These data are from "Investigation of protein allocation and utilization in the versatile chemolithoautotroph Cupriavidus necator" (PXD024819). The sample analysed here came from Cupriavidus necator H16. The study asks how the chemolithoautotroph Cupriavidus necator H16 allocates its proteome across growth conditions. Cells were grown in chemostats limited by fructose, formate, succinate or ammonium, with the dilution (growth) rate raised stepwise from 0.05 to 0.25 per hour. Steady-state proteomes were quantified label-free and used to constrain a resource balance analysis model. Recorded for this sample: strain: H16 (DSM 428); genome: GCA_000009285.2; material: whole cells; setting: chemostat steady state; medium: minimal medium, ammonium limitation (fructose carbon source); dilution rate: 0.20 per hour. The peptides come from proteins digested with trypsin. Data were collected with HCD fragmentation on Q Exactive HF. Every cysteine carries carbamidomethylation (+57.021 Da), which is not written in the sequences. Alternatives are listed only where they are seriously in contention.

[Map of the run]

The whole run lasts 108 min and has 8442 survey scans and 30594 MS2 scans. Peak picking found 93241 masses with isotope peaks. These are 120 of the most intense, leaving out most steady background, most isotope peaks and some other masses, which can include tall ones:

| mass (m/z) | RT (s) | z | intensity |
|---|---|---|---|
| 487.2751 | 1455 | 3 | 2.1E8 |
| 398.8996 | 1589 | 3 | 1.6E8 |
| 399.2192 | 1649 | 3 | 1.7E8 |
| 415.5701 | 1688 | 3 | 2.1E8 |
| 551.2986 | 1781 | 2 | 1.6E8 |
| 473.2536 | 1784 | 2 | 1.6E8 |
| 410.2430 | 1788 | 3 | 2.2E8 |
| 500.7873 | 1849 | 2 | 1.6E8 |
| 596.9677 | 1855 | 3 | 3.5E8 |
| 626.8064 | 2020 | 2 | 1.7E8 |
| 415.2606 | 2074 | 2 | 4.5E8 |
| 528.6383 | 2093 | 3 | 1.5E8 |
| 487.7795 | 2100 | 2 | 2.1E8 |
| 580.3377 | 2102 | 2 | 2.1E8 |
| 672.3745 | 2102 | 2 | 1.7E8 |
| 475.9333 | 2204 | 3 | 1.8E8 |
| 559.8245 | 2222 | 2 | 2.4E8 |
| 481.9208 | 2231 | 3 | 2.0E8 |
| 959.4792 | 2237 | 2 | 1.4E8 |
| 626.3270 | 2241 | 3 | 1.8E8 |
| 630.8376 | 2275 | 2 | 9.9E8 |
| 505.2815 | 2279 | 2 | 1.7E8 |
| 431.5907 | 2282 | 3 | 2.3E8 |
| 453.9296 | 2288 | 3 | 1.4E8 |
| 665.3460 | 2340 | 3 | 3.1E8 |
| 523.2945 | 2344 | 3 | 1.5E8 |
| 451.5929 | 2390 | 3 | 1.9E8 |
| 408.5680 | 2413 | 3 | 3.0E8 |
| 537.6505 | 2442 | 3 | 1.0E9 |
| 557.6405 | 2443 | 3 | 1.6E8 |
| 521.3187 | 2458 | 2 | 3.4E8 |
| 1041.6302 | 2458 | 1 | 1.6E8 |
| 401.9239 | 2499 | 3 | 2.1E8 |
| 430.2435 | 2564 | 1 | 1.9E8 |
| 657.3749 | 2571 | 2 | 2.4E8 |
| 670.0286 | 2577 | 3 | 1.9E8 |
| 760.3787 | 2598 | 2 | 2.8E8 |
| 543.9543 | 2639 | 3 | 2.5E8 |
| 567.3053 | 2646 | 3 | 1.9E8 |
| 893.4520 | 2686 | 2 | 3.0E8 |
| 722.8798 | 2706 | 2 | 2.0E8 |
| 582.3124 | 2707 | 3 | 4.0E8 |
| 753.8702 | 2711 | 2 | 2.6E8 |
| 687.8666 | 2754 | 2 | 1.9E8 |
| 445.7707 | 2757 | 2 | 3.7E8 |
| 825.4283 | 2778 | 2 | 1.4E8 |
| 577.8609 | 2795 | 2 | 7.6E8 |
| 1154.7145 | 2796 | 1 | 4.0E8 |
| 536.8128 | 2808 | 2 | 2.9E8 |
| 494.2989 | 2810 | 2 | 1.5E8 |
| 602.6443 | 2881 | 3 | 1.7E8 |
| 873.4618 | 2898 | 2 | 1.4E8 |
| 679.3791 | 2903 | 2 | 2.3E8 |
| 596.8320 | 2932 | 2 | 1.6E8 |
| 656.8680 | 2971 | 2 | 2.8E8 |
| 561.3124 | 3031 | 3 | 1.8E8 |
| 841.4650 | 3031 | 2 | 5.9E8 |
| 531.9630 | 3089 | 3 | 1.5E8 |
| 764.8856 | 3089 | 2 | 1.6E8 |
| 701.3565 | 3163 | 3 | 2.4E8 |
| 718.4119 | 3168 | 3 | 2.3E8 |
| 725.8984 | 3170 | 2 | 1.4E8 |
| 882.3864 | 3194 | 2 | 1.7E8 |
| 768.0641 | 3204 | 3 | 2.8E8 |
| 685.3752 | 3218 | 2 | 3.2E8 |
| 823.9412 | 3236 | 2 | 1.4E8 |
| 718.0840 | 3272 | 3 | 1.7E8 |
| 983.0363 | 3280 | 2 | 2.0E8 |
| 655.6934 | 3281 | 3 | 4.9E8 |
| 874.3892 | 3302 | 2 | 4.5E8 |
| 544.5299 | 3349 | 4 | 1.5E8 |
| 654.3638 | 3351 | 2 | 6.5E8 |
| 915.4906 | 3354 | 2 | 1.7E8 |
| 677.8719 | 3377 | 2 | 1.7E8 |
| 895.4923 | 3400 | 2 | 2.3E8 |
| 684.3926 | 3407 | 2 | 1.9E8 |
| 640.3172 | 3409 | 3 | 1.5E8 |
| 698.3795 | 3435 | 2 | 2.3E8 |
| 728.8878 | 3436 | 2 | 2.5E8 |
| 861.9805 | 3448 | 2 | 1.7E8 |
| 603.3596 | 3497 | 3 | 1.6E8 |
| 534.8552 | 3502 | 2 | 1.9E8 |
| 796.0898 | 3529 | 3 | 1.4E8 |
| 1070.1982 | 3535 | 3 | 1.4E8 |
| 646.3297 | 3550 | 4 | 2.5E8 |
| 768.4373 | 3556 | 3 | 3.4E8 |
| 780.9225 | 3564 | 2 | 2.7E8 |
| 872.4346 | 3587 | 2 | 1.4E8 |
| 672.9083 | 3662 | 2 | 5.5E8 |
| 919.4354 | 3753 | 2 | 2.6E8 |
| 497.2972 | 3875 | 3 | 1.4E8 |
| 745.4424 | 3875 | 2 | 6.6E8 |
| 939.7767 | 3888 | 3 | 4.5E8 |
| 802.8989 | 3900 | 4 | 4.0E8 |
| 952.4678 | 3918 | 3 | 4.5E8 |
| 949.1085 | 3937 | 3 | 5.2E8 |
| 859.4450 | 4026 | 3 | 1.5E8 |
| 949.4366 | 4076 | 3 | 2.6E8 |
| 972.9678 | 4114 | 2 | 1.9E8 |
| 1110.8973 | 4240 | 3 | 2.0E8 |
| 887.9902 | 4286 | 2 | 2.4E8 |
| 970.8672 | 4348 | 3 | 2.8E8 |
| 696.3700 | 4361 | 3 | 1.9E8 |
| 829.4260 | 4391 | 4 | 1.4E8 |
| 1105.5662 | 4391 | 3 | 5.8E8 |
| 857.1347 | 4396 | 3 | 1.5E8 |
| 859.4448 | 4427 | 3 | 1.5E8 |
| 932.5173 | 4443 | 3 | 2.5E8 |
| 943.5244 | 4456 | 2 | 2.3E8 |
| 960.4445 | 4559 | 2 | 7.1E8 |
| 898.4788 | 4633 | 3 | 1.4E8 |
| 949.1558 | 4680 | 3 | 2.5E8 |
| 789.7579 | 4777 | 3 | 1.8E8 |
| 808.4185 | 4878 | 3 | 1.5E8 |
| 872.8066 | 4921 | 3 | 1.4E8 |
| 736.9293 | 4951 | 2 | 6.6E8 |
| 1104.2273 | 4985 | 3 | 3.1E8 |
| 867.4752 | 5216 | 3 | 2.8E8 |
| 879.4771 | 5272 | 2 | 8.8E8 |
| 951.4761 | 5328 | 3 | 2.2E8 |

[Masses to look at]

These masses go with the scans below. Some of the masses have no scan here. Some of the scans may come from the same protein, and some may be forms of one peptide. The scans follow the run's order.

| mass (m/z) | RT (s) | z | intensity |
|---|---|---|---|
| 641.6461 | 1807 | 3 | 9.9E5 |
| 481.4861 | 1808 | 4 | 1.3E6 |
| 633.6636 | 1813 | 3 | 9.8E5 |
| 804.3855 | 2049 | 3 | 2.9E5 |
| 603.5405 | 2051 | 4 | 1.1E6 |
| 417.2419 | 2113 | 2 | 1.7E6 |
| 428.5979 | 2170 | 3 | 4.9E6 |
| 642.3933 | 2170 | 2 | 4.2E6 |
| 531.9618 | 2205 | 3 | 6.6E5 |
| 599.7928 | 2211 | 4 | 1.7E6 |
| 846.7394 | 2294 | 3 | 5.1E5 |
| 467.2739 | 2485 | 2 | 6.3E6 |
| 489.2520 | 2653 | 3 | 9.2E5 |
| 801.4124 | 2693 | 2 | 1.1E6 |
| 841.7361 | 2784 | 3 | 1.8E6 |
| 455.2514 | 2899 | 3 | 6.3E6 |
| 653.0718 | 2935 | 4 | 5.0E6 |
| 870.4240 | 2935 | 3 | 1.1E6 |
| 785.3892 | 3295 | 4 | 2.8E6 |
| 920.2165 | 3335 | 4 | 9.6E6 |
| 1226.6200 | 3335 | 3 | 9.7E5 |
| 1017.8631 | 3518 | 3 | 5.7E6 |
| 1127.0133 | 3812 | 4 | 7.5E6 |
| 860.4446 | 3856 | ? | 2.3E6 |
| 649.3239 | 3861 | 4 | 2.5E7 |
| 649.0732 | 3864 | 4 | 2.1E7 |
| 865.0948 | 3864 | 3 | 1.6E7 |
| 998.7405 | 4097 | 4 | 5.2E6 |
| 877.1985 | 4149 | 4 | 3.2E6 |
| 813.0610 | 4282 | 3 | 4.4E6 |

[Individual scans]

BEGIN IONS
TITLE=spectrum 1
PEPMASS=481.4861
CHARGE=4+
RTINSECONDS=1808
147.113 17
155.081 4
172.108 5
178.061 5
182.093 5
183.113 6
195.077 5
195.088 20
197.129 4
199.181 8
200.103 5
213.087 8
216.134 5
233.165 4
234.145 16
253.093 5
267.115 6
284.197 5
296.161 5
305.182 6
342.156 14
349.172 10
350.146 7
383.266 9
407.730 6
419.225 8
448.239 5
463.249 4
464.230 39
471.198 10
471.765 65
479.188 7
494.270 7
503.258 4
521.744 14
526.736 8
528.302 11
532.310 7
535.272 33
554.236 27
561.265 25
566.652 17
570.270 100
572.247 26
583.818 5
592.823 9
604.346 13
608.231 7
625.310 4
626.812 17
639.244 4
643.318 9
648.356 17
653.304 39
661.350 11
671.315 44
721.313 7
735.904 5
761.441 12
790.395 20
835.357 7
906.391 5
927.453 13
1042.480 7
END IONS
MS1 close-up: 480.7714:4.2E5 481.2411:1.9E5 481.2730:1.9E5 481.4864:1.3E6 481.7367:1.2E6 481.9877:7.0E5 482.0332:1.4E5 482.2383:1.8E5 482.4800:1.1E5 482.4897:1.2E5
Candidate: GHFETVIPDHEELNASK
Chance of being right: 0.99
Fragment assignments: y1 147.113 | y2 234.145 | y3 305.182 | y4 419.225 | y5 532.310 | y6 661.350 | y7 790.395 | y8 927.453 | y8^2 464.230 | y9 1042.480 | y9^2 521.744 | y10^2 570.270 | y11^2 626.812 | b2 195.088 | b3 342.156 | b4 471.198 | b5 572.247 | b6 671.315 | y2-H2O 216.134 | y10-H2O^2 561.265 | b5-H2O 554.236 | b6-H2O 653.304 | a6 643.318 | int. PD 213.087 | int. DH 253.093 | int. PDH 350.146 | int. PDHE 479.188 | int. PDHEE 608.231 | int. PDHEEL 721.313
Looks chimeric with: QALLSVSDK [z=2] - b2 200.103 | y3 349.172 | y4 448.239 | y5 535.272 | y6 648.356 | y7 761.441

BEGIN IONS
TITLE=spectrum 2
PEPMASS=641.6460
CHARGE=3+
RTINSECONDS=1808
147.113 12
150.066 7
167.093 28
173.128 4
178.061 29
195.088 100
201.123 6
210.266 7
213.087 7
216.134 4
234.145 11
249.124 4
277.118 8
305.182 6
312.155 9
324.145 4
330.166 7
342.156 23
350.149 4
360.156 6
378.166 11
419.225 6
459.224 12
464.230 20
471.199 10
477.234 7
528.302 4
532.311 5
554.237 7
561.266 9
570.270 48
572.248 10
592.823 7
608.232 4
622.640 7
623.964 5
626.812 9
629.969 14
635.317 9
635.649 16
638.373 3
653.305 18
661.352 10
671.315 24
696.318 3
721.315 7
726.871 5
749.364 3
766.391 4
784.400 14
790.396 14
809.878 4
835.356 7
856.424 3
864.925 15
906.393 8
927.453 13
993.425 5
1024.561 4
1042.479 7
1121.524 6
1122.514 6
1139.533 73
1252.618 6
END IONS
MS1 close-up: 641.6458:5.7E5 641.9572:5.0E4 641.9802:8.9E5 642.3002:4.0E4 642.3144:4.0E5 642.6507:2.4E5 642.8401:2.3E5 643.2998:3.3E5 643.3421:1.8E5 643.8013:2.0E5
The same neutral mass as scan 1, at another charge and at about the same time. Recurring here: that scan's y5, y6, y7, y8, y8^2, y9, y10^2 and y11^2.
Candidate: GHFETVIPDHEELNASK
Chance of being right: 0.99
Fragment assignments: y1 147.113 | y2 234.145 | y3 305.182 | y4 419.225 | y5 532.311 | y6 661.352 | y7 790.396 | y8 927.453 | y8^2 464.230 | y9 1042.479 | y10 1139.533 | y10^2 570.270 | y11 1252.618 | y11^2 626.812 | y13^2 726.871 | y15^2 864.925 | y16^3 622.640 | b2 195.088 | b3 342.156 | b4 471.199 | b5 572.248 | b6 671.315 | b7 784.400 | b12^2 696.318 | b14^2 809.878 | y2-H2O 216.134 | y10-H2O 1121.524 | y10-NH3 1122.514 | y10-H2O^2 561.266 | b3-H2O 324.145 | b5-H2O 554.237 | b6-H2O 653.305 | b7-H2O 766.391 | a2 167.093 | p-H2O^3 635.649 | int. TV-CO 173.128 | int. TV 201.123 | int. PD 213.087 | int. FE-CO 249.124 | int. FE 277.118 | int. ETV-H2O 312.155 | int. ETV 330.166 | int. PDH 350.149 | int. FET-H2O 360.156 | int. FET 378.166 | int. FETV 477.234 | int. PDHEE 608.232 | int. PDHEEL 721.315

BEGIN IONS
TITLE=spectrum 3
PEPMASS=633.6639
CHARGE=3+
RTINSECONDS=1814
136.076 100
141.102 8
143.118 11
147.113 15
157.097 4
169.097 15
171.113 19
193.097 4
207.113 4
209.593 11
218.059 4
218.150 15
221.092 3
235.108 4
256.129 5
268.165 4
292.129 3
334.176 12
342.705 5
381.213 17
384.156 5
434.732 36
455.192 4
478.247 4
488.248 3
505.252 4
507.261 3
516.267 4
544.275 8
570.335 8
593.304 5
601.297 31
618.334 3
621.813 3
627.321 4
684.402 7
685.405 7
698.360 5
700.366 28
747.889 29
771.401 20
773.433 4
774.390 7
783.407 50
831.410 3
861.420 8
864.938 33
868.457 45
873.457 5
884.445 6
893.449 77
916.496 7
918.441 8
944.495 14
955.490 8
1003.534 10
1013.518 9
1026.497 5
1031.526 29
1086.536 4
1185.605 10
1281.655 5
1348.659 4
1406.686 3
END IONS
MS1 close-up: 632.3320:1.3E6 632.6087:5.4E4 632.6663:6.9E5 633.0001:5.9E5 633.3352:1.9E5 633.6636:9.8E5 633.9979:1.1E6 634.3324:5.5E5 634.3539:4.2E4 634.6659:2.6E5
Candidate: LGYAGRPASASPAVGYYAK
Chance of being right: 0.99
Fragment assignments: y1 147.113 | y2 218.150 | y3 381.213 | y4 544.275 | y5 601.297 | y6 700.366 | y7 771.401 | y8 868.457 | y8^2 434.732 | y9 955.490 | y9^2 478.247 | y13 1281.655 | y15^2 747.889 | y16^2 783.407 | y17^2 864.938 | y18^2 893.449 | b2 171.113 | b3 334.176 | b6 618.334 | b9 873.457 | b10 944.495 | b11 1031.526 | b11^2 516.267 | y10-NH3^2 505.252 | y18-H2O^2 884.445 | b7-NH3 698.360 | b11-H2O 1013.518 | b11-H2O^2 507.261 | a2 143.118 | a10 916.496 | a11 1003.534 | int. PA-CO 141.102 | int. VG 157.097 | int. PA 169.097 | int. GY-CO 193.097 | int. YA-CO 207.113 | int. GY 221.092 | int. YA 235.108 | int. PAS 256.129 | int. PAV 268.165 | int. GYA 292.129 | int. GYY 384.156 | int. GYYA 455.192 | int. PAVGY 488.248 | imm(Y) 136.076

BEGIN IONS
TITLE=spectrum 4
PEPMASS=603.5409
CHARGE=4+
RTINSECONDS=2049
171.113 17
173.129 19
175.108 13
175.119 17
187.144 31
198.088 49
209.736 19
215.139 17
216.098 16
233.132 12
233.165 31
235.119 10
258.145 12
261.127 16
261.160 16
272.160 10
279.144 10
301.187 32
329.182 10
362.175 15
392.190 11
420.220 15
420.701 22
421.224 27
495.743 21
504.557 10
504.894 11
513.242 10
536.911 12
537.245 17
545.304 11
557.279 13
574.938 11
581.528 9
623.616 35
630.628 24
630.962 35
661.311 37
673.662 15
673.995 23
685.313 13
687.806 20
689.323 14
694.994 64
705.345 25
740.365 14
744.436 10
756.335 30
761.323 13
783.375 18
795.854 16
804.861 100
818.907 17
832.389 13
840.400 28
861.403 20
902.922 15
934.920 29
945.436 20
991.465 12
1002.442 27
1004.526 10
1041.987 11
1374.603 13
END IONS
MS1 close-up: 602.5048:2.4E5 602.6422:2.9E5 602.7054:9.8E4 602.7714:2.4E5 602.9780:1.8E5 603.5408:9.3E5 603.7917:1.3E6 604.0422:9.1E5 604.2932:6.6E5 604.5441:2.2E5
Candidate: ASGLTLM(+15.99)LPHGYEGQGPEHSSAR
Chance of being right: 0.99
Fragment assignments: y1 175.119 | y4 420.220 | y5 557.279 | y5^2 279.144 | y7 783.375 | y7^2 392.190 | y8 840.400 | y8^2 420.701 | y10^2 513.242 | y13 1374.603 | y13^2 687.806 | y14^2 756.335 | y14^3 504.557 | y15^2 804.861 | y15^3 536.911 | y16^2 861.403 | y17^2 934.920 | y17^3 623.616 | y18^2 991.465 | y18^3 661.311 | y19^2 1041.987 | y19^3 694.994 | b3 216.098 | b4 329.182 | y15-H2O^2 795.854 | y17-CH4SO^2 902.922 | b3-H2O 198.088 | a4 301.187 | int. GL 171.113 | int. LT-CO 187.144 | int. LT 215.139 | int. LM(+15.99)-CO 233.132 | int. PH 235.119 | int. SGL 258.145 | int. LM(+15.99) 261.127 | int. GLT 272.160 | int. TLM(+15.99) 362.175 | y14^3 isotope 504.894 | y15^3 isotope 537.245

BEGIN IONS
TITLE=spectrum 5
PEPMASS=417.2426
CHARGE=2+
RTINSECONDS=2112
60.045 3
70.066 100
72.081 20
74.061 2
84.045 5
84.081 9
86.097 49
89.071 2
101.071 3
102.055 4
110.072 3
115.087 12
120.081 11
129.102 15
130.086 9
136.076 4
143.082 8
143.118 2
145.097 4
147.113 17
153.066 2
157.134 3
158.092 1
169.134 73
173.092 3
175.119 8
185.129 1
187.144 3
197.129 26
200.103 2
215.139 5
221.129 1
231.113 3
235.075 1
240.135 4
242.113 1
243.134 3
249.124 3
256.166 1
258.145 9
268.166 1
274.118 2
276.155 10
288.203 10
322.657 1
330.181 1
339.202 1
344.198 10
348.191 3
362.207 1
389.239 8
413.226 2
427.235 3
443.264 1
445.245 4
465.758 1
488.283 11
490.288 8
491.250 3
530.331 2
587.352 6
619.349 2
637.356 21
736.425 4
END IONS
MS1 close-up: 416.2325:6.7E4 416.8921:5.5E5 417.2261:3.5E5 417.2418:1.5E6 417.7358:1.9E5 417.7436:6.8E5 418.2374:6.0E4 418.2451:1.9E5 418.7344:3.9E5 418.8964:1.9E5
Candidate: PVFTLEK
Chance of being right: 0.99
Fragment assignments: y1 147.113 | y2 276.155 | y3 389.239 | y4 490.288 | y5 637.356 | y6 736.425 | b2 197.129 | b3 344.198 | b4 445.245 | y1-H2O 129.102 | y1-NH3 130.086 | y2-H2O 258.145 | y5-H2O 619.349 | b4-H2O 427.235 | a2 169.134 | int. TL-CO 187.144 | int. TL 215.139 | int. FT-CO 221.129 | int. FT-H2O 231.113 | int. LE 243.134 | int. FT 249.124 | int. VFT-H2O 330.181 | int. VFT 348.191 | int. FTL 362.207 | int. FTLE 491.250 | imm(P) 70.066 | imm(V) 72.081 | imm(T) 74.061 | imm(E-H2O) 84.045 | imm(K-NH3) 84.081 | imm(L/I) 86.097 | imm(E) 102.055 | imm(F) 120.081

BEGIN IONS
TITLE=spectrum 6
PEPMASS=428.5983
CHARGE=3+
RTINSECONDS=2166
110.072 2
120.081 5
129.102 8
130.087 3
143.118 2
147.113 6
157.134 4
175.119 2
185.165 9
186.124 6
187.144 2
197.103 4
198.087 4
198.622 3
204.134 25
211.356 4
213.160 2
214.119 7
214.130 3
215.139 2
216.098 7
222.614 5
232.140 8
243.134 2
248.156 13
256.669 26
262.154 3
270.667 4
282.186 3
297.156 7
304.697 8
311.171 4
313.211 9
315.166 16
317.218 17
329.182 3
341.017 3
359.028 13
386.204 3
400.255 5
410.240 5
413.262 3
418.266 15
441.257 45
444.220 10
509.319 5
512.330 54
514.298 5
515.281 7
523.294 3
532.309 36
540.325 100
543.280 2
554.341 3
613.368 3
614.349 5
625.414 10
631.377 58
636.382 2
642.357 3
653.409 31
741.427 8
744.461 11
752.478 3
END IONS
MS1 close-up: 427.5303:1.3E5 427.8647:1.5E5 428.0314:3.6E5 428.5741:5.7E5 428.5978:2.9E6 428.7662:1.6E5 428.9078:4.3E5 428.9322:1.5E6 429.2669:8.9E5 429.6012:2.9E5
Candidate: GRLNVLVNTLGK
Chance of being right: 0.99
Fragment assignments: y1 147.113 | y2 204.134 | y3 317.218 | y4 418.266 | y5 532.309 | y6 631.377 | y7 744.461 | b2 214.130 | b4 441.257 | b5 540.325 | b5^2 270.667 | b6 653.409 | b7 752.478 | y1-H2O 129.102 | y1-NH3 130.087 | y2-H2O 186.124 | y4-H2O 400.255 | y5-H2O 514.298 | y5-NH3 515.281 | y6-H2O 613.368 | y6-NH3 614.349 | y8-H2O^2 413.262 | b2-NH3 197.103 | b5-NH3 523.294 | b5-NH3^2 262.154 | b6-NH3 636.382 | a5 512.330 | a6 625.414 | int. VL-CO 185.165 | int. TL-CO 187.144 | int. NT-H2O 198.087 | int. VL 213.160 | int. NV 214.119 | int. TL 215.139 | int. NT 216.098 | int. VNT-H2O 297.156 | int. NTL-H2O 311.171 | int. VNT 315.166 | int. NTL 329.182 | int. NTLG 386.204

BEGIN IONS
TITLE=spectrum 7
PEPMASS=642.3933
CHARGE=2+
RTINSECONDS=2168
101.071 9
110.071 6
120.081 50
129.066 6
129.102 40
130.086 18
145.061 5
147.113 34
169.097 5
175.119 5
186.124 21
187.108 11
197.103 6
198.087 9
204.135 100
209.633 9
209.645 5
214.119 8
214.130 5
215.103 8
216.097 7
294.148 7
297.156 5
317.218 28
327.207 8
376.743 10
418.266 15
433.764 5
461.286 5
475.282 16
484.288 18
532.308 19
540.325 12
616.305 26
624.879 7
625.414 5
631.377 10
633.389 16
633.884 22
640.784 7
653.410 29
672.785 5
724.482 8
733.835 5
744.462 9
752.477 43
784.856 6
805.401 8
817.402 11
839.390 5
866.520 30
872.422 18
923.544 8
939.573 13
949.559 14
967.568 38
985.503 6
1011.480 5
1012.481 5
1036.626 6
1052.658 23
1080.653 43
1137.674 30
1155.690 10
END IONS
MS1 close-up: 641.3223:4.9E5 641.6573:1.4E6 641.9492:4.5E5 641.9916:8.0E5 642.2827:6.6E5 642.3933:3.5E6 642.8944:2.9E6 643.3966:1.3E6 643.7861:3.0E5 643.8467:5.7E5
Same neutral mass as scan 6, in a different charge state and at about the same time. Recurring here: scan 6's b7, y1, y2, y3, y4, y5, y6 and y7.
Candidate: GRLNVLVNTLGK
Chance of being right: 0.99
Fragment assignments: y1 147.113 | y2 204.135 | y3 317.218 | y4 418.266 | y5 532.308 | y6 631.377 | y7 744.462 | b2 214.130 | b5 540.325 | b6 653.410 | b6^2 327.207 | b7 752.477 | b7^2 376.743 | b8 866.520 | b8^2 433.764 | b9 967.568 | b9^2 484.288 | b10 1080.653 | b11 1137.674 | y1-H2O 129.102 | y1-NH3 130.086 | y2-H2O 186.124 | y2-NH3 187.108 | b2-NH3 197.103 | b9-H2O 949.559 | b9-H2O^2 475.282 | a6 625.414 | a7 724.482 | a9 939.573 | a10 1052.658 | p-H2O^2 633.389 | p-NH3^2 633.884 | int. NT-H2O 198.087 | int. NV 214.119 | int. NT 216.097

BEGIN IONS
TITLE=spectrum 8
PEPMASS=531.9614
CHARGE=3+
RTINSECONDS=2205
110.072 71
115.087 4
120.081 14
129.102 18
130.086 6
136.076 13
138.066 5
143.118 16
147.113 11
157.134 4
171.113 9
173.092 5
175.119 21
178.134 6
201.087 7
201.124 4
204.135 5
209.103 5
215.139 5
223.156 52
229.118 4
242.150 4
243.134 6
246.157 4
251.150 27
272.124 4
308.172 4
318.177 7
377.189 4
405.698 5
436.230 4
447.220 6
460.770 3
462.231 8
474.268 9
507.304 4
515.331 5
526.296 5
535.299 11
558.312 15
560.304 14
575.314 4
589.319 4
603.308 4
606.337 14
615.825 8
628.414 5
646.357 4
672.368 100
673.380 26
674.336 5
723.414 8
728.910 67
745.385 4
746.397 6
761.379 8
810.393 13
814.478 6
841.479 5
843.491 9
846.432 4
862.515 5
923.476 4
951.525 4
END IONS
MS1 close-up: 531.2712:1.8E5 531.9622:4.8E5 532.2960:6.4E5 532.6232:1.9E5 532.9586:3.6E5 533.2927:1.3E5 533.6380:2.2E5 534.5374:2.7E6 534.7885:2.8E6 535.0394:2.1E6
Candidate: HILDRLTAAEGLER
Chance of being right: 0.99
Fragment assignments: y1 175.119 | y4 474.268 | y5 603.308 | y7 745.385 | y8 846.432 | y10^2 558.312 | y11^2 615.825 | y12^2 672.368 | y13^2 728.910 | b2 251.150 | b8^2 460.770 | b11^2 589.319 | a2 223.156 | int. GL-CO 143.118 | int. GL 171.113 | int. TA 173.092 | int. AE 201.087 | int. LD-CO 201.124 | int. LT 215.139 | int. LD 229.118 | int. LE 243.134 | int. AAE 272.124 | imm(H) 110.072

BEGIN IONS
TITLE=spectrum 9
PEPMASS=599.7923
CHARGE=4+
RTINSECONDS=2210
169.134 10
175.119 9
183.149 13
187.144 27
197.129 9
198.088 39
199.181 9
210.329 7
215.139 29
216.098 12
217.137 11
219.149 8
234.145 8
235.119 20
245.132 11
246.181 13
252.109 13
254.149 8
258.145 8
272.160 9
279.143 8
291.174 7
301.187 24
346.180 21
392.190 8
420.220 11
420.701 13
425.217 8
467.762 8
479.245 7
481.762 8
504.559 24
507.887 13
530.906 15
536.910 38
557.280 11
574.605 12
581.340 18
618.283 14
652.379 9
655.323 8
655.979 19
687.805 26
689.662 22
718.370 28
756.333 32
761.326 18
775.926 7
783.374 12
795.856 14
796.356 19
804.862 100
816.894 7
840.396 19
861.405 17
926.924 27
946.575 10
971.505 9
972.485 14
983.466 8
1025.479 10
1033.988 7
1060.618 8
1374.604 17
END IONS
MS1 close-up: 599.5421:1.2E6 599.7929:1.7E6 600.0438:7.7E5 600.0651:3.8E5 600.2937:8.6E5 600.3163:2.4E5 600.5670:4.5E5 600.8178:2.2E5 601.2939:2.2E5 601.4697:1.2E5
Candidate: ASGLTLMLPHGYEGQGPEHSSAR selected as M+1
Chance of being right: 0.99
Fragment assignments: y1 175.119 | y4 420.220 | y5 557.280 | y5^2 279.143 | y7 783.374 | y7^2 392.190 | y8 840.396 | y8^2 420.701 | y10 1025.479 | y13 1374.604 | y13^2 687.805 | y14^2 756.333 | y14^3 504.559 | y15^2 804.862 | y15^3 536.910 | y16^2 861.405 | y16^3 574.605 | y17^2 926.924 | y17^3 618.283 | y18^2 983.466 | y18^3 655.979 | y19^2 1033.988 | y19^3 689.662 | b3 216.098 | y15-H2O^2 795.856 | y15-NH3^2 796.356 | b3-H2O 198.088 | int. LT-CO 187.144 | int. LT-H2O 197.129 | int. LT 215.139 | int. LM-CO 217.137 | int. PH 235.119 | int. LM 245.132 | int. GLT-H2O 254.149 | int. SGL 258.145 | int. GLT 272.160 | int. TLM 346.180 | int. MLPH 479.245

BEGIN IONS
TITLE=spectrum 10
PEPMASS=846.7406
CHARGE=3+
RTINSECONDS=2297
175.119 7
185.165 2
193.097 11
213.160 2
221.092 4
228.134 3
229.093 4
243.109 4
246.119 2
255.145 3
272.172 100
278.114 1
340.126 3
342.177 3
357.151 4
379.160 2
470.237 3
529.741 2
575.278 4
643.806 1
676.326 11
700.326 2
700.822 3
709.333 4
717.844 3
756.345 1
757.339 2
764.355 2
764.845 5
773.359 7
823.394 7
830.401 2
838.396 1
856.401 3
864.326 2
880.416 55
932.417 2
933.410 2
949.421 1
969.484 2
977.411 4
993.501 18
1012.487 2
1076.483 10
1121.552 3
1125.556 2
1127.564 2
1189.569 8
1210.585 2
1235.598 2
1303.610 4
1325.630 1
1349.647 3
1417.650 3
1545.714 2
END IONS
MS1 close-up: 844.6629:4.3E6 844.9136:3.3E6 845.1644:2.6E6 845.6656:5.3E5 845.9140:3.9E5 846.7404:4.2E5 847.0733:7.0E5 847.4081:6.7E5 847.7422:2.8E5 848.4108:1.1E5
Candidate: GYGTGGSM(+15.99)HIVINNQIGFTTSDPR
Chance of being right: 0.99
Fragment assignments: y1 175.119 | y2 272.172 | y5 575.278 | y6 676.326 | y7 823.394 | y8 880.416 | y9 993.501 | y10 1121.552 | y11 1235.598 | y12 1349.647 | b2 221.092 | b3 278.114 | b4 379.160 | b9 864.326 | b10 977.411 | b11 1076.483 | b12 1189.569 | b13 1303.610 | b14 1417.650 | b14^2 709.333 | b15 1545.714 | b15^2 773.359 | y2-NH3 255.145 | b11-CH4SO 1012.487 | b11-H2O^2 529.741 | b14-H2O^2 700.326 | b14-NH3^2 700.822 | b15-H2O^2 764.355 | b15-NH3^2 764.845 | a2 193.097 | a10 949.421 | int. IV-CO 185.165 | int. IV 213.160 | int. IN 228.134 | int. NN 229.093 | int. NQ 243.109 | int. INN 342.177 | int. NNQ 357.151 | int. INNQ 470.237

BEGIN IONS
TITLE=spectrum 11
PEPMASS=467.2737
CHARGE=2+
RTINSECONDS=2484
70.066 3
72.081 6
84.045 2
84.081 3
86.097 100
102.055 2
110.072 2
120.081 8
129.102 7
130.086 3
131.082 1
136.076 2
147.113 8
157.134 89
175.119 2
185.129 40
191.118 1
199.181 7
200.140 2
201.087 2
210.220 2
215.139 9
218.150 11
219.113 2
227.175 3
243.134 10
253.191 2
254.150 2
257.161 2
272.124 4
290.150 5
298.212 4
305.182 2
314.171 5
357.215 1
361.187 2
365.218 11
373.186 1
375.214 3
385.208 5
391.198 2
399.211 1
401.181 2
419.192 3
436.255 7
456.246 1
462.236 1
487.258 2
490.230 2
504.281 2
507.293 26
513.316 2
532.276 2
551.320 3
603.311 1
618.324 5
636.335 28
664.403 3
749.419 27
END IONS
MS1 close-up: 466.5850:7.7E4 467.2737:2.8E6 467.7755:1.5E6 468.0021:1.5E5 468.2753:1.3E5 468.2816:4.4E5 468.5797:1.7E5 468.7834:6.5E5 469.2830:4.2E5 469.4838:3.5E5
Candidate: ALLEAAFAK
Chance of being right: 0.99
Fragment assignments: y1 147.113 | y2 218.150 | y3 365.218 | y4 436.255 | y5 507.293 | y5^2 254.150 | y6 636.335 | y7 749.419 | y7^2 375.214 | b2 185.129 | b3 298.212 | y1-H2O 129.102 | y1-NH3 130.086 | y2-H2O 200.140 | y6-H2O 618.324 | b6-H2O 551.320 | a2 157.134 | int. AF-CO 191.118 | int. LL-CO 199.181 | int. EA 201.087 | int. LE-CO 215.139 | int. AF 219.113 | int. LL 227.175 | int. LE 243.134 | int. EAA 272.124 | int. AAF 290.150 | int. LEA 314.171 | int. AAFA 361.187 | int. LEAA 385.208 | int. EAAF 419.192 | imm(E-H2O) 84.045 | imm(K-NH3) 84.081 | imm(L/I) 86.097 | imm(E) 102.055 | imm(F) 120.081

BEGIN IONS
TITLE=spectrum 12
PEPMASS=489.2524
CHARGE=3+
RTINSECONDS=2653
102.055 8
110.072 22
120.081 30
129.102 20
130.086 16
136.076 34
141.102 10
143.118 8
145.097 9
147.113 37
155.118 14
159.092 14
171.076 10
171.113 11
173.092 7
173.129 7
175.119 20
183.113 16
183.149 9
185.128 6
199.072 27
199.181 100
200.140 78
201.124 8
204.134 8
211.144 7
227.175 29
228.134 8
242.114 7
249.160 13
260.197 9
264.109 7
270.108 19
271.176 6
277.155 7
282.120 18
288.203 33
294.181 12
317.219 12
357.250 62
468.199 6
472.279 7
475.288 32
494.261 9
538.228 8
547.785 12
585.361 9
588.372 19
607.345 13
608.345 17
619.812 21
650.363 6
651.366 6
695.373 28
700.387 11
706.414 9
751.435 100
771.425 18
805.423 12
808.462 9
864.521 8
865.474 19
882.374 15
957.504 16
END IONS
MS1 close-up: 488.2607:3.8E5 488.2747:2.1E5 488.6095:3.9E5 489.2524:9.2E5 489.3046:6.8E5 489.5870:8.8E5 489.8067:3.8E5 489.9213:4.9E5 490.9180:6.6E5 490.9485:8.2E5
Candidate: NIGSHWADLDPLK
Chance of being right: 0.99
Fragment assignments: y1 147.113 | y2 260.197 | y3 357.250 | y4 472.279 | y5 585.361 | y6 700.387 | y7 771.425 | y8 957.504 | y9^2 547.785 | y11^2 619.812 | b2 228.134 | y1-H2O 129.102 | y1-NH3 130.086 | a2 200.140 | int. GSH-H2O 264.109 | int. GSH 282.120 | int. GSHW 468.199 | imm(H) 110.072 | imm(W) 159.092

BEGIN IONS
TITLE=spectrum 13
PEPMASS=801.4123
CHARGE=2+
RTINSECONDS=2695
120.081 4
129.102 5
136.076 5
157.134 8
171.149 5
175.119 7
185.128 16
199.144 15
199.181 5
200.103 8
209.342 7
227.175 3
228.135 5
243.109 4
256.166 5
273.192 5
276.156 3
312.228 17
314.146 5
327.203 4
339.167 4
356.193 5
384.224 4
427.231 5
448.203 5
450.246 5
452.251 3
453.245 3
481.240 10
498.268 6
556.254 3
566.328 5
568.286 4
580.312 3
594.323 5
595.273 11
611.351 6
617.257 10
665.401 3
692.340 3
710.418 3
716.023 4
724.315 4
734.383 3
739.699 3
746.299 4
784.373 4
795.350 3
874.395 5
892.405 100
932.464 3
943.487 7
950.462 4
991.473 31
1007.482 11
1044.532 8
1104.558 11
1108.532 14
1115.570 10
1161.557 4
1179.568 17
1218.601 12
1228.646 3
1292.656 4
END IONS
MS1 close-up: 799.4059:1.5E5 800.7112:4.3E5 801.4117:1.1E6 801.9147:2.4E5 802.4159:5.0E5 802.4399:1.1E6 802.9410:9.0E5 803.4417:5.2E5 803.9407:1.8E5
Candidate: LAAQNLVPAEFGDEK
Chance of being right: 0.99
Fragment assignments: y2 276.156 | y4 448.203 | y5 595.273 | y6 724.315 | y7 795.350 | y8 892.405 | y9 991.473 | y10 1104.558 | y11 1218.601 | b2 185.128 | b3 256.166 | b4 384.224 | b5 498.268 | b6 611.351 | b7 710.418 | y1-H2O 129.102 | y8-H2O 874.395 | b5-NH3 481.240 | b6-NH3 594.323 | a2 157.134 | int. AQ 200.103 | int. NL 228.135 | int. QN 243.109 | int. AQN 314.146 | int. NLV 327.203 | int. QNL 356.193 | int. AQNL 427.231 | int. PAEFGD 617.257 | imm(F) 120.081

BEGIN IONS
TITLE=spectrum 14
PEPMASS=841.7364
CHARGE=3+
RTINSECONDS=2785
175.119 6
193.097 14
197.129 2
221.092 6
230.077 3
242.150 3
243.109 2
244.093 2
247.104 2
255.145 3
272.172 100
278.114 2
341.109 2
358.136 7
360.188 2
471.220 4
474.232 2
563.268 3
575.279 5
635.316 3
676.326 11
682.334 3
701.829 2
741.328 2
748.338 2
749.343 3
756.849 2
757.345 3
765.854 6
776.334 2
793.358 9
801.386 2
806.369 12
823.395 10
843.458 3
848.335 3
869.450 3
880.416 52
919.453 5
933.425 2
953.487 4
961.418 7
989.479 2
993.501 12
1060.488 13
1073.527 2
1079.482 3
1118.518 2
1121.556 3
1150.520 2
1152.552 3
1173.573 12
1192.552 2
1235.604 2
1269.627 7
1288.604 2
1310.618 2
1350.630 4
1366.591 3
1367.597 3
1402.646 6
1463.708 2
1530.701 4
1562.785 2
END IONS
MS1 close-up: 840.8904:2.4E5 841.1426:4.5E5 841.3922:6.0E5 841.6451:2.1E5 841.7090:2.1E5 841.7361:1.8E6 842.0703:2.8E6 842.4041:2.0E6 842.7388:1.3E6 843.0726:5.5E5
Against scan 10, the neutral mass is about 15.01 Da lighter. The peaks in common include scan 10's y2, y5, y6, y7, y8, y9, y10 and y11. Moved by the same mass, divided by the ion's charge: scan 10's b13 to 1288.604, b14 to 1402.646, b14^2 to 701.829, b15 to 1530.701, b15^2 to 765.854.
Candidate: GYGTGGSMHIVIN(+0.98)NQIGFTTSDPR
Chance of being right: 0.98
Fragment assignments: y1 175.119 | y2 272.172 | y4 474.232 | y5 575.279 | y6 676.326 | y7 823.395 | y8 880.416 | y9 993.501 | y10 1121.556 | y11 1235.604 | y12 1350.630 | y13 1463.708 | y14 1562.785 | b2 221.092 | b3 278.114 | b9 848.335 | b10 961.418 | b11 1060.488 | b12 1173.573 | b13 1288.604 | b14 1402.646 | b14^2 701.829 | b15 1530.701 | b15^2 765.854 | y2-NH3 255.145 | y7-NH3 806.369 | b15-H2O^2 756.849 | b15-NH3^2 757.345 | a2 193.097 | a10 933.425 | int. N(+0.98)N 230.077 | int. QI 242.150 | int. NQ 243.109 | int. N(+0.98)NQ 358.136 | int. IN(+0.98)NQ 471.220

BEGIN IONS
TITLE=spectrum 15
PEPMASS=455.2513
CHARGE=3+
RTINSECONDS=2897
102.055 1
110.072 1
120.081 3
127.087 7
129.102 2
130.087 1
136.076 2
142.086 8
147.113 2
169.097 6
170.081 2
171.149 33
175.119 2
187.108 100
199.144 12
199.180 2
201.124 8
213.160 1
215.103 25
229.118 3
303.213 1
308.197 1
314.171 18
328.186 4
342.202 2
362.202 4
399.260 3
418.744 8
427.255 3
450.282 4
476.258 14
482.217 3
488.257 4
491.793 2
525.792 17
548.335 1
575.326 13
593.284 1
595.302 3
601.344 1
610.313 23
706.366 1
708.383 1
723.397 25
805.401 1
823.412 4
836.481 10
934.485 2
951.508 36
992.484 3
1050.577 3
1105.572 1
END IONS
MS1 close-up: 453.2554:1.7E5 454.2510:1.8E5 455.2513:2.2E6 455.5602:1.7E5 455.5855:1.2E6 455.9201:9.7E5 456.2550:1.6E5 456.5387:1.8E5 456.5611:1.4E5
Candidate: DVVVDIICFRK
Chance of being right: 0.99
Fragment assignments: y1 147.113 | y2 303.213 | y3 450.282 | y4 610.313 | y5 723.397 | y5^2 362.202 | y6 836.481 | y6^2 418.744 | y7 951.508 | y7^2 476.258 | y8 1050.577 | y8^2 525.792 | y9^2 575.326 | b2 215.103 | b3 314.171 | y1-H2O 129.102 | y1-NH3 130.087 | y4-NH3 593.284 | y5-NH3 706.366 | y7-NH3 934.485 | a2 187.108 | int. VV-CO 171.149 | int. VV 199.144 | int. DI-CO 201.124 | int. DI 229.118 | int. VDI 328.186 | int. DII 342.202 | int. VVDI 427.255 | imm(F) 120.081

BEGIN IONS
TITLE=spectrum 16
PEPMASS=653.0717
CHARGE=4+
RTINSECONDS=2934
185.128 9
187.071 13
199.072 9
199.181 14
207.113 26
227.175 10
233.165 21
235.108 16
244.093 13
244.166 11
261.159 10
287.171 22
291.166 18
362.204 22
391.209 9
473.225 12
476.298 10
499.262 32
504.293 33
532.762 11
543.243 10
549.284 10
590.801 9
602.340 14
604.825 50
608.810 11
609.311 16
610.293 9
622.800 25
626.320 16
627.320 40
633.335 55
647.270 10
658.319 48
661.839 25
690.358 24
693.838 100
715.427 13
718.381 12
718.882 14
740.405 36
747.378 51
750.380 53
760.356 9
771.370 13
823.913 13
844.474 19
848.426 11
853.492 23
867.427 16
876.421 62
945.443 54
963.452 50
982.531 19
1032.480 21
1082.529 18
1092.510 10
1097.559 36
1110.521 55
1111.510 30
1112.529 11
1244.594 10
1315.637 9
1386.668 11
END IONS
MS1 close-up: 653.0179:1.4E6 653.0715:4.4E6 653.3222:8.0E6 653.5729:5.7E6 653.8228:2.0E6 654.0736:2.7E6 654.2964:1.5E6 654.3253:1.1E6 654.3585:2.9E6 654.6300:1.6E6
Candidate: RFSLEGGESFIAAM(+15.99)DELIQHAGSK
Chance of being right: 0.99
Fragment assignments: y3 291.166 | y4 362.204 | y5 499.262 | y6 627.320 | y7 740.405 | y8 853.492 | y9 982.531 | y10 1097.559 | y10^2 549.284 | y11 1244.594 | y11^2 622.800 | y12 1315.637 | y12^2 658.319 | y13 1386.668 | y13^2 693.838 | y14^2 750.380 | y15^2 823.913 | y16^2 867.427 | b3 391.209 | b4 504.293 | b5 633.335 | b6 690.358 | b7 747.378 | b8 876.421 | b9 963.452 | b10 1110.521 | y6-H2O 609.311 | y6-NH3 610.293 | y11-CH4SO^2 590.801 | y12-CH4SO^2 626.320 | y13-CH4SO^2 661.839 | y14-CH4SO^2 718.381 | b9-H2O 945.443 | b9-H2O^2 473.225 | b10-H2O 1092.510 | a4 476.298 | a8 848.426 | a10 1082.529 | int. IA 185.128 | int. EG 187.071 | int. LI-CO 199.181 | int. FS-CO 207.113 | int. LI 227.175 | int. FI-CO 233.165 | int. FS 235.108 | int. EGG 244.093 | int. FI 261.159 | y14-CH4SO^2 isotope 718.882

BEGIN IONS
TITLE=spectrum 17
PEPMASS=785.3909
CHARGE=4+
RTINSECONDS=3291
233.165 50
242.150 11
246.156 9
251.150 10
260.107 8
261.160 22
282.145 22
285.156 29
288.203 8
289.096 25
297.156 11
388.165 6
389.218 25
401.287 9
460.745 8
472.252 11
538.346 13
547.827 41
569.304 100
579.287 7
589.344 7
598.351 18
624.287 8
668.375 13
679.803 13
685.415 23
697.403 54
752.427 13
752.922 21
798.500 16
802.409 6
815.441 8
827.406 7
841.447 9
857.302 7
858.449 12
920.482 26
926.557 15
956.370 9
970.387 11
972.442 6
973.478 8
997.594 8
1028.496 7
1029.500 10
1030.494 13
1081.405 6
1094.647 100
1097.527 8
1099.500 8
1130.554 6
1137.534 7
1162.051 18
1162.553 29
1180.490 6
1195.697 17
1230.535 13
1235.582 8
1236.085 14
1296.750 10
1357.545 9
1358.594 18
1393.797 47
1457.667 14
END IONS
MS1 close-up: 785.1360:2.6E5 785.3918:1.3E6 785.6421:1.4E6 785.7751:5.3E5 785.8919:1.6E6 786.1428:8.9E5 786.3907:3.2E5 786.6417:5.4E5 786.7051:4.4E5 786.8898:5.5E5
Candidate: FLQLCADHNMQVCQPTTPAQIFHLLR
Chance of being right: 0.99
Fragment assignments: y2 288.203 | y3 401.287 | y4 538.346 | y5 685.415 | y6 798.500 | y7 926.557 | y8 997.594 | y9 1094.647 | y9^2 547.827 | y10 1195.697 | y10^2 598.351 | y11 1296.750 | y12 1393.797 | y12^2 697.403 | y14^2 841.447 | b2 261.160 | b3 389.218 | b9 1099.500 | b10 1230.535 | b11 1358.594 | b11^2 679.803 | b12 1457.667 | y10-H2O^2 589.344 | y13-H2O^2 752.427 | y13-NH3^2 752.922 | a2 233.165 | int. LQ 242.150 | int. HL 251.150 | int. MQ 260.107 | int. CQ 289.096 | int. PAQ 297.156 | int. QVC 388.165

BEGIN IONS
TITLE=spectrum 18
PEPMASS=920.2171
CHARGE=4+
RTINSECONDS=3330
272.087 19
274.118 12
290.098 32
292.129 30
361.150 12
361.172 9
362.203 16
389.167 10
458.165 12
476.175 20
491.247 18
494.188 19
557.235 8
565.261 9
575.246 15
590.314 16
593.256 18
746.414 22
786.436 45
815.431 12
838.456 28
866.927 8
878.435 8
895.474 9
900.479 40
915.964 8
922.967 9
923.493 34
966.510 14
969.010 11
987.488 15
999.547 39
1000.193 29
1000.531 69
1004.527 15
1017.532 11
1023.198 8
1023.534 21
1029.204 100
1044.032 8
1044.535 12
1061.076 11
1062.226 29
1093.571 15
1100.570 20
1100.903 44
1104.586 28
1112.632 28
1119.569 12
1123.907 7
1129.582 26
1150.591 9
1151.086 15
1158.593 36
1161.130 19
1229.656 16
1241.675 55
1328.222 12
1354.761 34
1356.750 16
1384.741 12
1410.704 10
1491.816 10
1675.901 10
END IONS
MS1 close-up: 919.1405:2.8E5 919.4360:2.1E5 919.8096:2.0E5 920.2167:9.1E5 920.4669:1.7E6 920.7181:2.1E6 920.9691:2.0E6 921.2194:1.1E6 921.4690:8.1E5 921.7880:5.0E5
Candidate: GFSSDVSTEGGPVHLSLAFNPSHLEIVNPVVEGSAK
Chance of being right: 0.99
Fragment assignments: y4 362.203 | y5 491.247 | y6 590.314 | y8 786.436 | y9 900.479 | y10 999.547 | y11 1112.632 | y12 1241.675 | y13 1354.761 | y14 1491.816 | y14^2 746.414 | y16 1675.901 | y16^2 838.456 | y17^2 895.474 | y18^2 969.010 | y19^2 1004.527 | y20^2 1061.076 | y21^2 1104.586 | y22^2 1161.130 | y23^2 1229.656 | y27^2 1384.741 | y27^3 923.493 | y28^3 966.510 | y29^3 1000.193 | y30^3 1029.204 | y31^3 1062.226 | y32^3 1100.570 | y33^3 1129.582 | y34^3 1158.593 | b3 292.129 | b5 494.188 | b6 593.256 | b3-H2O 274.118 | b4-H2O 361.150 | b5-H2O 476.175 | b6-H2O 575.246 | a6 565.261 | p-NH3^4 915.964 | int. SSD-H2O 272.087 | int. SSD 290.098 | int. SSDV 389.167 | y29^3 isotope 1000.531 | y32^3 isotope 1100.903

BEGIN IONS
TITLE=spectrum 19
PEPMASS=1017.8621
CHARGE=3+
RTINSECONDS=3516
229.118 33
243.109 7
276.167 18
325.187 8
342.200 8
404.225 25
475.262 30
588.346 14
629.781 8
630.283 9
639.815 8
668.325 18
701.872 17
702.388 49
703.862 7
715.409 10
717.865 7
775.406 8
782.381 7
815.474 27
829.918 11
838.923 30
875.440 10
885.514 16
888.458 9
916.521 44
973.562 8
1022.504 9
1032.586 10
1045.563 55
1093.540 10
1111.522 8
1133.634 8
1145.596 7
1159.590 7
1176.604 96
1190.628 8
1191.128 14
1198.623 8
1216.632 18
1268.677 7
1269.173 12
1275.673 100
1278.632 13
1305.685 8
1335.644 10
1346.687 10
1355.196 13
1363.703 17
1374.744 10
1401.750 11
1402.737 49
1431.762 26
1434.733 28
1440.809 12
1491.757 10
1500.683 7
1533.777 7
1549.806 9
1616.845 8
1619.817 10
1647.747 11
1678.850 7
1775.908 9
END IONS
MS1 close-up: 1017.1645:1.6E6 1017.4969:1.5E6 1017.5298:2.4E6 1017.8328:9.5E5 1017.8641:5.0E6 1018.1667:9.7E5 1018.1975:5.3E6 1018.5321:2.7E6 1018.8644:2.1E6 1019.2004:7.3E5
Candidate: EVLPVQVHGDAAFAGQGVVMETLNLAQTR selected as M+1
Chance of being right: 0.99
Fragment assignments: y2 276.167 | y3 404.225 | y4 475.262 | y5 588.346 | y6 702.388 | y7 815.474 | y8 916.521 | y9 1045.563 | y10 1176.604 | y11 1275.673 | y12 1374.744 | y13 1431.762 | y15 1616.845 | y26^2 1355.196 | b2 229.118 | b3 342.200 | b11 1145.596 | b12 1216.632 | b13 1363.703 | b14 1434.733 | b15 1491.757 | b16 1619.817 | b17^2 838.923 | b18 1775.908 | b18^2 888.458 | y27-H2O^2 1402.737 | b12-H2O 1198.623 | b17-H2O^2 829.918 | int. GQG 243.109 | int. PVQ 325.187

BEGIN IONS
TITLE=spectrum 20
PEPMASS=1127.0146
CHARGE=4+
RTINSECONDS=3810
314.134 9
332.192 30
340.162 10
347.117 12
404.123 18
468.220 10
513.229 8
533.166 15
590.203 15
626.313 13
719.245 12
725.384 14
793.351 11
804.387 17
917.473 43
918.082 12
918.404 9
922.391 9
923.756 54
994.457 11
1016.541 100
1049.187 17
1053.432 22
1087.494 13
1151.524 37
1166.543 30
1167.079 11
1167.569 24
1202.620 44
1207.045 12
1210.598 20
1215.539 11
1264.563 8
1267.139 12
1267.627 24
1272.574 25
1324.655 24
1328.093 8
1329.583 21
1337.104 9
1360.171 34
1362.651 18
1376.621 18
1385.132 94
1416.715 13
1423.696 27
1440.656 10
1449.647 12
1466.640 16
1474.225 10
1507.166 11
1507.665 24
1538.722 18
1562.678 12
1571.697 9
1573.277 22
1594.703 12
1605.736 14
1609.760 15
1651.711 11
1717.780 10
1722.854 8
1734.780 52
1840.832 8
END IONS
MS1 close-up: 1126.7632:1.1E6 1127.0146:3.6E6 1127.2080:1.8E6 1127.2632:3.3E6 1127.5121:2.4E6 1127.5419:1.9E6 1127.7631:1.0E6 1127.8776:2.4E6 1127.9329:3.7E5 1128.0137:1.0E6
Candidate: KYPNATEIVWCQDEPQNQGAWFFVQHYIMENMTDGQK selected as M+2
Chance of being right: 0.99
Fragment assignments: y3 332.192 | y6^2 340.162 | y7 793.351 | y8 922.391 | y9 1053.432 | y11 1329.583 | y12 1466.640 | y13 1594.703 | y15 1840.832 | y16^2 994.457 | y17^2 1087.494 | y19^2 1151.524 | y21^2 1272.574 | y23^2 1385.132 | y23^3 923.756 | y24^2 1449.647 | y25^2 1507.166 | b7 804.387 | b8 917.473 | b9 1016.541 | b10 1202.620 | b11 1362.651 | b13 1605.736 | b14 1734.780 | y20-NH3^2 1207.045 | y22-NH3^2 1328.093 | y23-NH3^2 1376.621 | y24-H2O^2 1440.656 | y26-NH3^2 1562.678 | int. WC 347.117 | int. CQD 404.123 | int. PQNQ 468.220 | int. PNATE 513.229 | int. CQDE 533.166 | int. WCQD 590.203 | int. PNATEI 626.313 | y25^2 isotope 1507.665

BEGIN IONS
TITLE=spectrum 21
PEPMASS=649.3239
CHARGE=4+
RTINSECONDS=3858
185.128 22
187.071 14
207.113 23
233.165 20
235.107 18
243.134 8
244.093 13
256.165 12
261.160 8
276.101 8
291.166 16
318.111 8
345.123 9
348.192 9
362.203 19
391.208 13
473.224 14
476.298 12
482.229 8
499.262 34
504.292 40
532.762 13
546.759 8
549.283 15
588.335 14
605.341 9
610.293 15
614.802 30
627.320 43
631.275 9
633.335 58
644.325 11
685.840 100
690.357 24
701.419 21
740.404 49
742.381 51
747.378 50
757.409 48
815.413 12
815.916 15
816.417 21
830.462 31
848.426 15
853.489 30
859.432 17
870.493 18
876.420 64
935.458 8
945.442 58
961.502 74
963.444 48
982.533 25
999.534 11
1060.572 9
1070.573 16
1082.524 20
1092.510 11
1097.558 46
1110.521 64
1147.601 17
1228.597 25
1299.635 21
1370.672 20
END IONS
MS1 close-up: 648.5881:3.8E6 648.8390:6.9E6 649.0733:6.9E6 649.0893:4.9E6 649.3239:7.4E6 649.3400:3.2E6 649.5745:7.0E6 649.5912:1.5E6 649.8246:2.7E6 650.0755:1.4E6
Candidate: RFSLEGGESFIAAMDELIQHAGSK selected as M+1
Chance of being right: 0.99
Fragment assignments: y3 291.166 | y4 362.203 | y5 499.262 | y6 627.320 | y7 740.404 | y8 853.489 | y9 982.533 | y10 1097.558 | y10^2 549.283 | y11 1228.597 | y11^2 614.802 | y12 1299.635 | y13 1370.672 | y13^2 685.840 | y14^2 742.381 | y15^2 815.916 | y16^2 859.432 | b3 391.208 | b4 504.292 | b5 633.335 | b6 690.357 | b7 747.378 | b8 876.420 | b9 963.444 | b9^2 482.229 | b10 1110.521 | y6-NH3 610.293 | b9-H2O 945.442 | b9-H2O^2 473.224 | b10-H2O 1092.510 | b10-H2O^2 546.759 | a4 476.298 | a5 605.341 | a8 848.426 | a9 935.458 | a10 1082.524 | int. IA 185.128 | int. EG 187.071 | int. FS-CO 207.113 | int. FI-CO 233.165 | int. FS 235.107 | int. LE 243.134 | int. EGG 244.093 | int. IAA 256.165 | int. FI 261.160 | int. AMD 318.111 | int. FSL 348.192 | y15^2 isotope 816.417

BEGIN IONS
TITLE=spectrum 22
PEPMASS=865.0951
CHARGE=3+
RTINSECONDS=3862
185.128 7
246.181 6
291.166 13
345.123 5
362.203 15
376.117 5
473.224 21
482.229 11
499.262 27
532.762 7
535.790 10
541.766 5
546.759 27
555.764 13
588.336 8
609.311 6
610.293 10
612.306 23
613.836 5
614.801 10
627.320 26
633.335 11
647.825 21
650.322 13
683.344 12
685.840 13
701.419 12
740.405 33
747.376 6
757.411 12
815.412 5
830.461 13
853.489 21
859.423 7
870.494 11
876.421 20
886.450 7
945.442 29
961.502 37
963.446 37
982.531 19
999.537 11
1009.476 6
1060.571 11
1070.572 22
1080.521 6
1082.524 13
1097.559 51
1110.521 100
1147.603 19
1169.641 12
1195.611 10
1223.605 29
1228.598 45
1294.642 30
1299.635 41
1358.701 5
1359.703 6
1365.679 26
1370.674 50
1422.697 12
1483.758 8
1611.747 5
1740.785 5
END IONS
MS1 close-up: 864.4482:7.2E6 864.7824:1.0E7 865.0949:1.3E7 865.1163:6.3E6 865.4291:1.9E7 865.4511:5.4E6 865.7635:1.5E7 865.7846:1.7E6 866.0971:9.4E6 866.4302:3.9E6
Relative to scan 16, this peptide measures about 15.99 Da lighter. Shared peaks include scan 16's y3, y4, y5, y6, y7, y8, y9 and y10. Shifted by that mass, divided by the ion's charge: scan 16's y11 to 1228.598, y11^2 to 614.801, y12 to 1299.635, y12^2 to 650.322, y13 to 1370.674.
Candidate: RFSLEGGESFIAAMDELIQHAGSK
Chance of being right: 0.99
Fragment assignments: y3 291.166 | y4 362.203 | y5 499.262 | y6 627.320 | y7 740.405 | y8 853.489 | y9 982.531 | y10 1097.559 | y11 1228.598 | y11^2 614.801 | y12 1299.635 | y12^2 650.322 | y13 1370.674 | y13^2 685.840 | y14 1483.758 | b5 633.335 | b7 747.376 | b8 876.421 | b9 963.446 | b9^2 482.229 | b10 1110.521 | b10^2 555.764 | b11 1223.605 | b11^2 612.306 | b12 1294.642 | b12^2 647.825 | b13 1365.679 | b13^2 683.344 | b15 1611.747 | b16 1740.785 | y6-H2O 609.311 | y6-NH3 610.293 | b9-H2O 945.442 | b9-H2O^2 473.224 | b10-H2O^2 546.759 | a10 1082.524 | a11 1195.611 | int. IA 185.128 | int. MDE 376.117

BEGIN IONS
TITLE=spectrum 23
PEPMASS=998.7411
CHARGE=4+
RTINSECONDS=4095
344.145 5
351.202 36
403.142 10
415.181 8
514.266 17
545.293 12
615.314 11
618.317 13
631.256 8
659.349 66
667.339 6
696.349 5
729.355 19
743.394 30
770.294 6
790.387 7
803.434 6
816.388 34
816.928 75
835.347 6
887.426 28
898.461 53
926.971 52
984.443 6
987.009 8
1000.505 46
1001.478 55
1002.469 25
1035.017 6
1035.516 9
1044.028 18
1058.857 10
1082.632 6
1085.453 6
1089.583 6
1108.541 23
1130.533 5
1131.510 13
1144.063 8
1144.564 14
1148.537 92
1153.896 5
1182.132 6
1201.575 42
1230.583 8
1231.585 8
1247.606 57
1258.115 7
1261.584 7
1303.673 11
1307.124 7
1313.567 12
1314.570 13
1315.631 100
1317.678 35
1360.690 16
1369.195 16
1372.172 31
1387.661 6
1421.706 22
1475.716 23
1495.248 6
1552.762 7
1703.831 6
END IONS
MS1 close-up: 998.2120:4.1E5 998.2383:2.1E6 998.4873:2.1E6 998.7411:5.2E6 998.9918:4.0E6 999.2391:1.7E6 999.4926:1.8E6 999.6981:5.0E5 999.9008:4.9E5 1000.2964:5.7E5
Candidate: RQERPPLPDLDPAFYGFSEADLDIVFNASNTYFGK selected as M+2
Chance of being right: 0.99
Fragment assignments: y3 351.202 | y4 514.266 | y5 615.314 | y6 729.355 | y7 816.388 | y8 887.426 | y9 1001.478 | y10 1148.537 | y11 1247.606 | y12 1360.690 | y13 1475.716 | y15 1703.831 | b9 1089.583 | b9^2 545.293 | b11^2 659.349 | b13^2 743.394 | b14^2 816.928 | b15^2 898.461 | b16^2 926.971 | b16^3 618.317 | b17^2 1000.505 | b17^3 667.339 | b18^2 1044.028 | b18^3 696.349 | b19^2 1108.541 | b20^2 1144.063 | b21^2 1201.575 | b22^2 1258.115 | b23^2 1315.631 | b24^2 1372.172 | b25^2 1421.706 | b26^2 1495.248 | b28^3 1058.857 | y9-NH3 984.443 | y10-H2O 1130.533 | y10-NH3 1131.510 | y11-NH3 1230.583 | b18-H2O^2 1035.017 | b18-NH3^2 1035.516 | b23-NH3^2 1307.124 | int. DLD 344.145 | int. ADLD 415.181 | b20^2 isotope 1144.564 | y11-NH3 isotope 1231.585

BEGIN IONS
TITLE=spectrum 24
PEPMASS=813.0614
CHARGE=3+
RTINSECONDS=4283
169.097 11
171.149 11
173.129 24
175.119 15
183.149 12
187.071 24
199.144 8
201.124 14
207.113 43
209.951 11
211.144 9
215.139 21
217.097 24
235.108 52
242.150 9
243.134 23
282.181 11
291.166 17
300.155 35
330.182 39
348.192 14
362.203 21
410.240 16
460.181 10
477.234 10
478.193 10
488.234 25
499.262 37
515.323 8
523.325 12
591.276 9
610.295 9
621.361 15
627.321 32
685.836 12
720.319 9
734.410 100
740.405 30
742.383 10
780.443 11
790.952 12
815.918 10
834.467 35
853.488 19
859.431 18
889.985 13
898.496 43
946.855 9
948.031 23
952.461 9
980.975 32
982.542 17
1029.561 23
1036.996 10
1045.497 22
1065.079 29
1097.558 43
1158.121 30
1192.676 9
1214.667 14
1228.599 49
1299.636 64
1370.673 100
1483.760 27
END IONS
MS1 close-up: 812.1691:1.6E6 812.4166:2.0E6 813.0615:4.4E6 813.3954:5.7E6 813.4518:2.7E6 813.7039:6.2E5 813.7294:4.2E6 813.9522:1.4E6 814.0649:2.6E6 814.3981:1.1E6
Compared with scan 22, the neutral mass is about 156.10 Da lighter. Shared peaks include scan 22's y7, y8, y10, y11, y12, y13, y13^2 and y14. Moved by the same mass: that scan's b5 to 477.234 (b4 here), b7 to 591.276 (b6 here), b8 to 720.319 (b7 here).
Candidate: FSLEGGESFIAAMDELIQHAGSK
Chance of being right: 0.99
Fragment assignments: y3 291.166 | y4 362.203 | y5 499.262 | y6 627.321 | y7 740.405 | y8 853.488 | y10 1097.558 | y11 1228.599 | y12 1299.636 | y13 1370.673 | y13^2 685.836 | y14 1483.760 | y14^2 742.383 | y15^2 815.918 | y16^2 859.431 | y18^2 952.461 | y19^2 980.975 | y20^2 1045.497 | b2 235.108 | b3 348.192 | b4 477.234 | b6 591.276 | b7 720.319 | y6-NH3 610.295 | b2-H2O 217.097 | b3-H2O 330.182 | a2 207.113 | int. SL-CO 173.129 | int. EG 187.071 | int. SL 201.124 | int. LE-CO 215.139 | int. IQ 242.150 | int. LE 243.134 | int. LEG 300.155

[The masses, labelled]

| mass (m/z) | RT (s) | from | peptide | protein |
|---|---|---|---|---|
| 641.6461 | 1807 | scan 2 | GHFETVIPDHEELNASK | odhA |
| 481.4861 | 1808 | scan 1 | GHFETVIPDHEELNASK | odhA |
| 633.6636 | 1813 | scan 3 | LGYAGRPASASPAVGYYAK | odhA |
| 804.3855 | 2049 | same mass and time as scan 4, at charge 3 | ASGLTLM(+15.99)LPHGYEGQGPEHSSAR | odhA |
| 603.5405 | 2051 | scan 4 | ASGLTLM(+15.99)LPHGYEGQGPEHSSAR | odhA |
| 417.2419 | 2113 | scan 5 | PVFTLEK | odhA |
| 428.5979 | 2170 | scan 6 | GRLNVLVNTLGK | odhA |
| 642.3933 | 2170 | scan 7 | GRLNVLVNTLGK | odhA |
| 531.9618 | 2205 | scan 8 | HILDRLTAAEGLER | odhA |
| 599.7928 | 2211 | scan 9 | ASGLTLMLPHGYEGQGPEHSSAR selected as M+1 | odhA |
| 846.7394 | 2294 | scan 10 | GYGTGGSM(+15.99)HIVINNQIGFTTSDPR | odhA |
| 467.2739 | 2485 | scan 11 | ALLEAAFAK | odhA |
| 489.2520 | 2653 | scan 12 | NIGSHWADLDPLK | odhA |
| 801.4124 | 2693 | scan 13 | LAAQNLVPAEFGDEK | odhA |
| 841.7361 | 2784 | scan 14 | GYGTGGSMHIVIN(+0.98)NQIGFTTSDPR | odhA |
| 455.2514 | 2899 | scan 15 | DVVVDIICFRK | odhA |
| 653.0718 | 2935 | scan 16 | RFSLEGGESFIAAM(+15.99)DELIQHAGSK | odhA |
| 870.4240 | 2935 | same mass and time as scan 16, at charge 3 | RFSLEGGESFIAAM(+15.99)DELIQHAGSK | odhA |
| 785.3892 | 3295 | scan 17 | FLQLCADHNMQVCQPTTPAQIFHLLR | odhA |
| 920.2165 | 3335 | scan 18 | GFSSDVSTEGGPVHLSLAFNPSHLEIVNPVVEGSAK | odhA |
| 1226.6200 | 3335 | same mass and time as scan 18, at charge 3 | GFSSDVSTEGGPVHLSLAFNPSHLEIVNPVVEGSAK | odhA |
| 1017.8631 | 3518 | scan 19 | EVLPVQVHGDAAFAGQGVVMETLNLAQTR selected as M+1 | odhA |
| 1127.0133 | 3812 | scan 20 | KYPNATEIVWCQDEPQNQGAWFFVQHYIMENMTDGQK selected as M+2 | odhA |
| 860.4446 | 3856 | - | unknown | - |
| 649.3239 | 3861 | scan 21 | RFSLEGGESFIAAMDELIQHAGSK selected as M+1 | odhA |
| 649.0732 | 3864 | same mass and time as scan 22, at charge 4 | RFSLEGGESFIAAMDELIQHAGSK | odhA |
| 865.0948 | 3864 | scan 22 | RFSLEGGESFIAAMDELIQHAGSK | odhA |
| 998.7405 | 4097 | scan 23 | RQERPPLPDLDPAFYGFSEADLDIVFNASNTYFGK selected as M+2 | odhA |
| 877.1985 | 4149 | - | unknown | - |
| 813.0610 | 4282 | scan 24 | FSLEGGESFIAAMDELIQHAGSK | odhA |

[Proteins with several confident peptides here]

- Scans 1, 2, 3, 4, 5, 6, 7, 8, 9, 10, 11, 12, 13, 14, 15, 16, 17, 18, 19, 20, 21, 22, 23 and 24: 18 peptides of 2-oxoglutarate dehydrogenase E1 component (odhA, Q59106). These scans cover residues 103-150, 197-203, 206-219, 230-253, 266-277, 304-339, 352-404, 451-461, 495-509, 721-743, 747-772, 807-823, 872-927 and 934-942 of its 950 residues.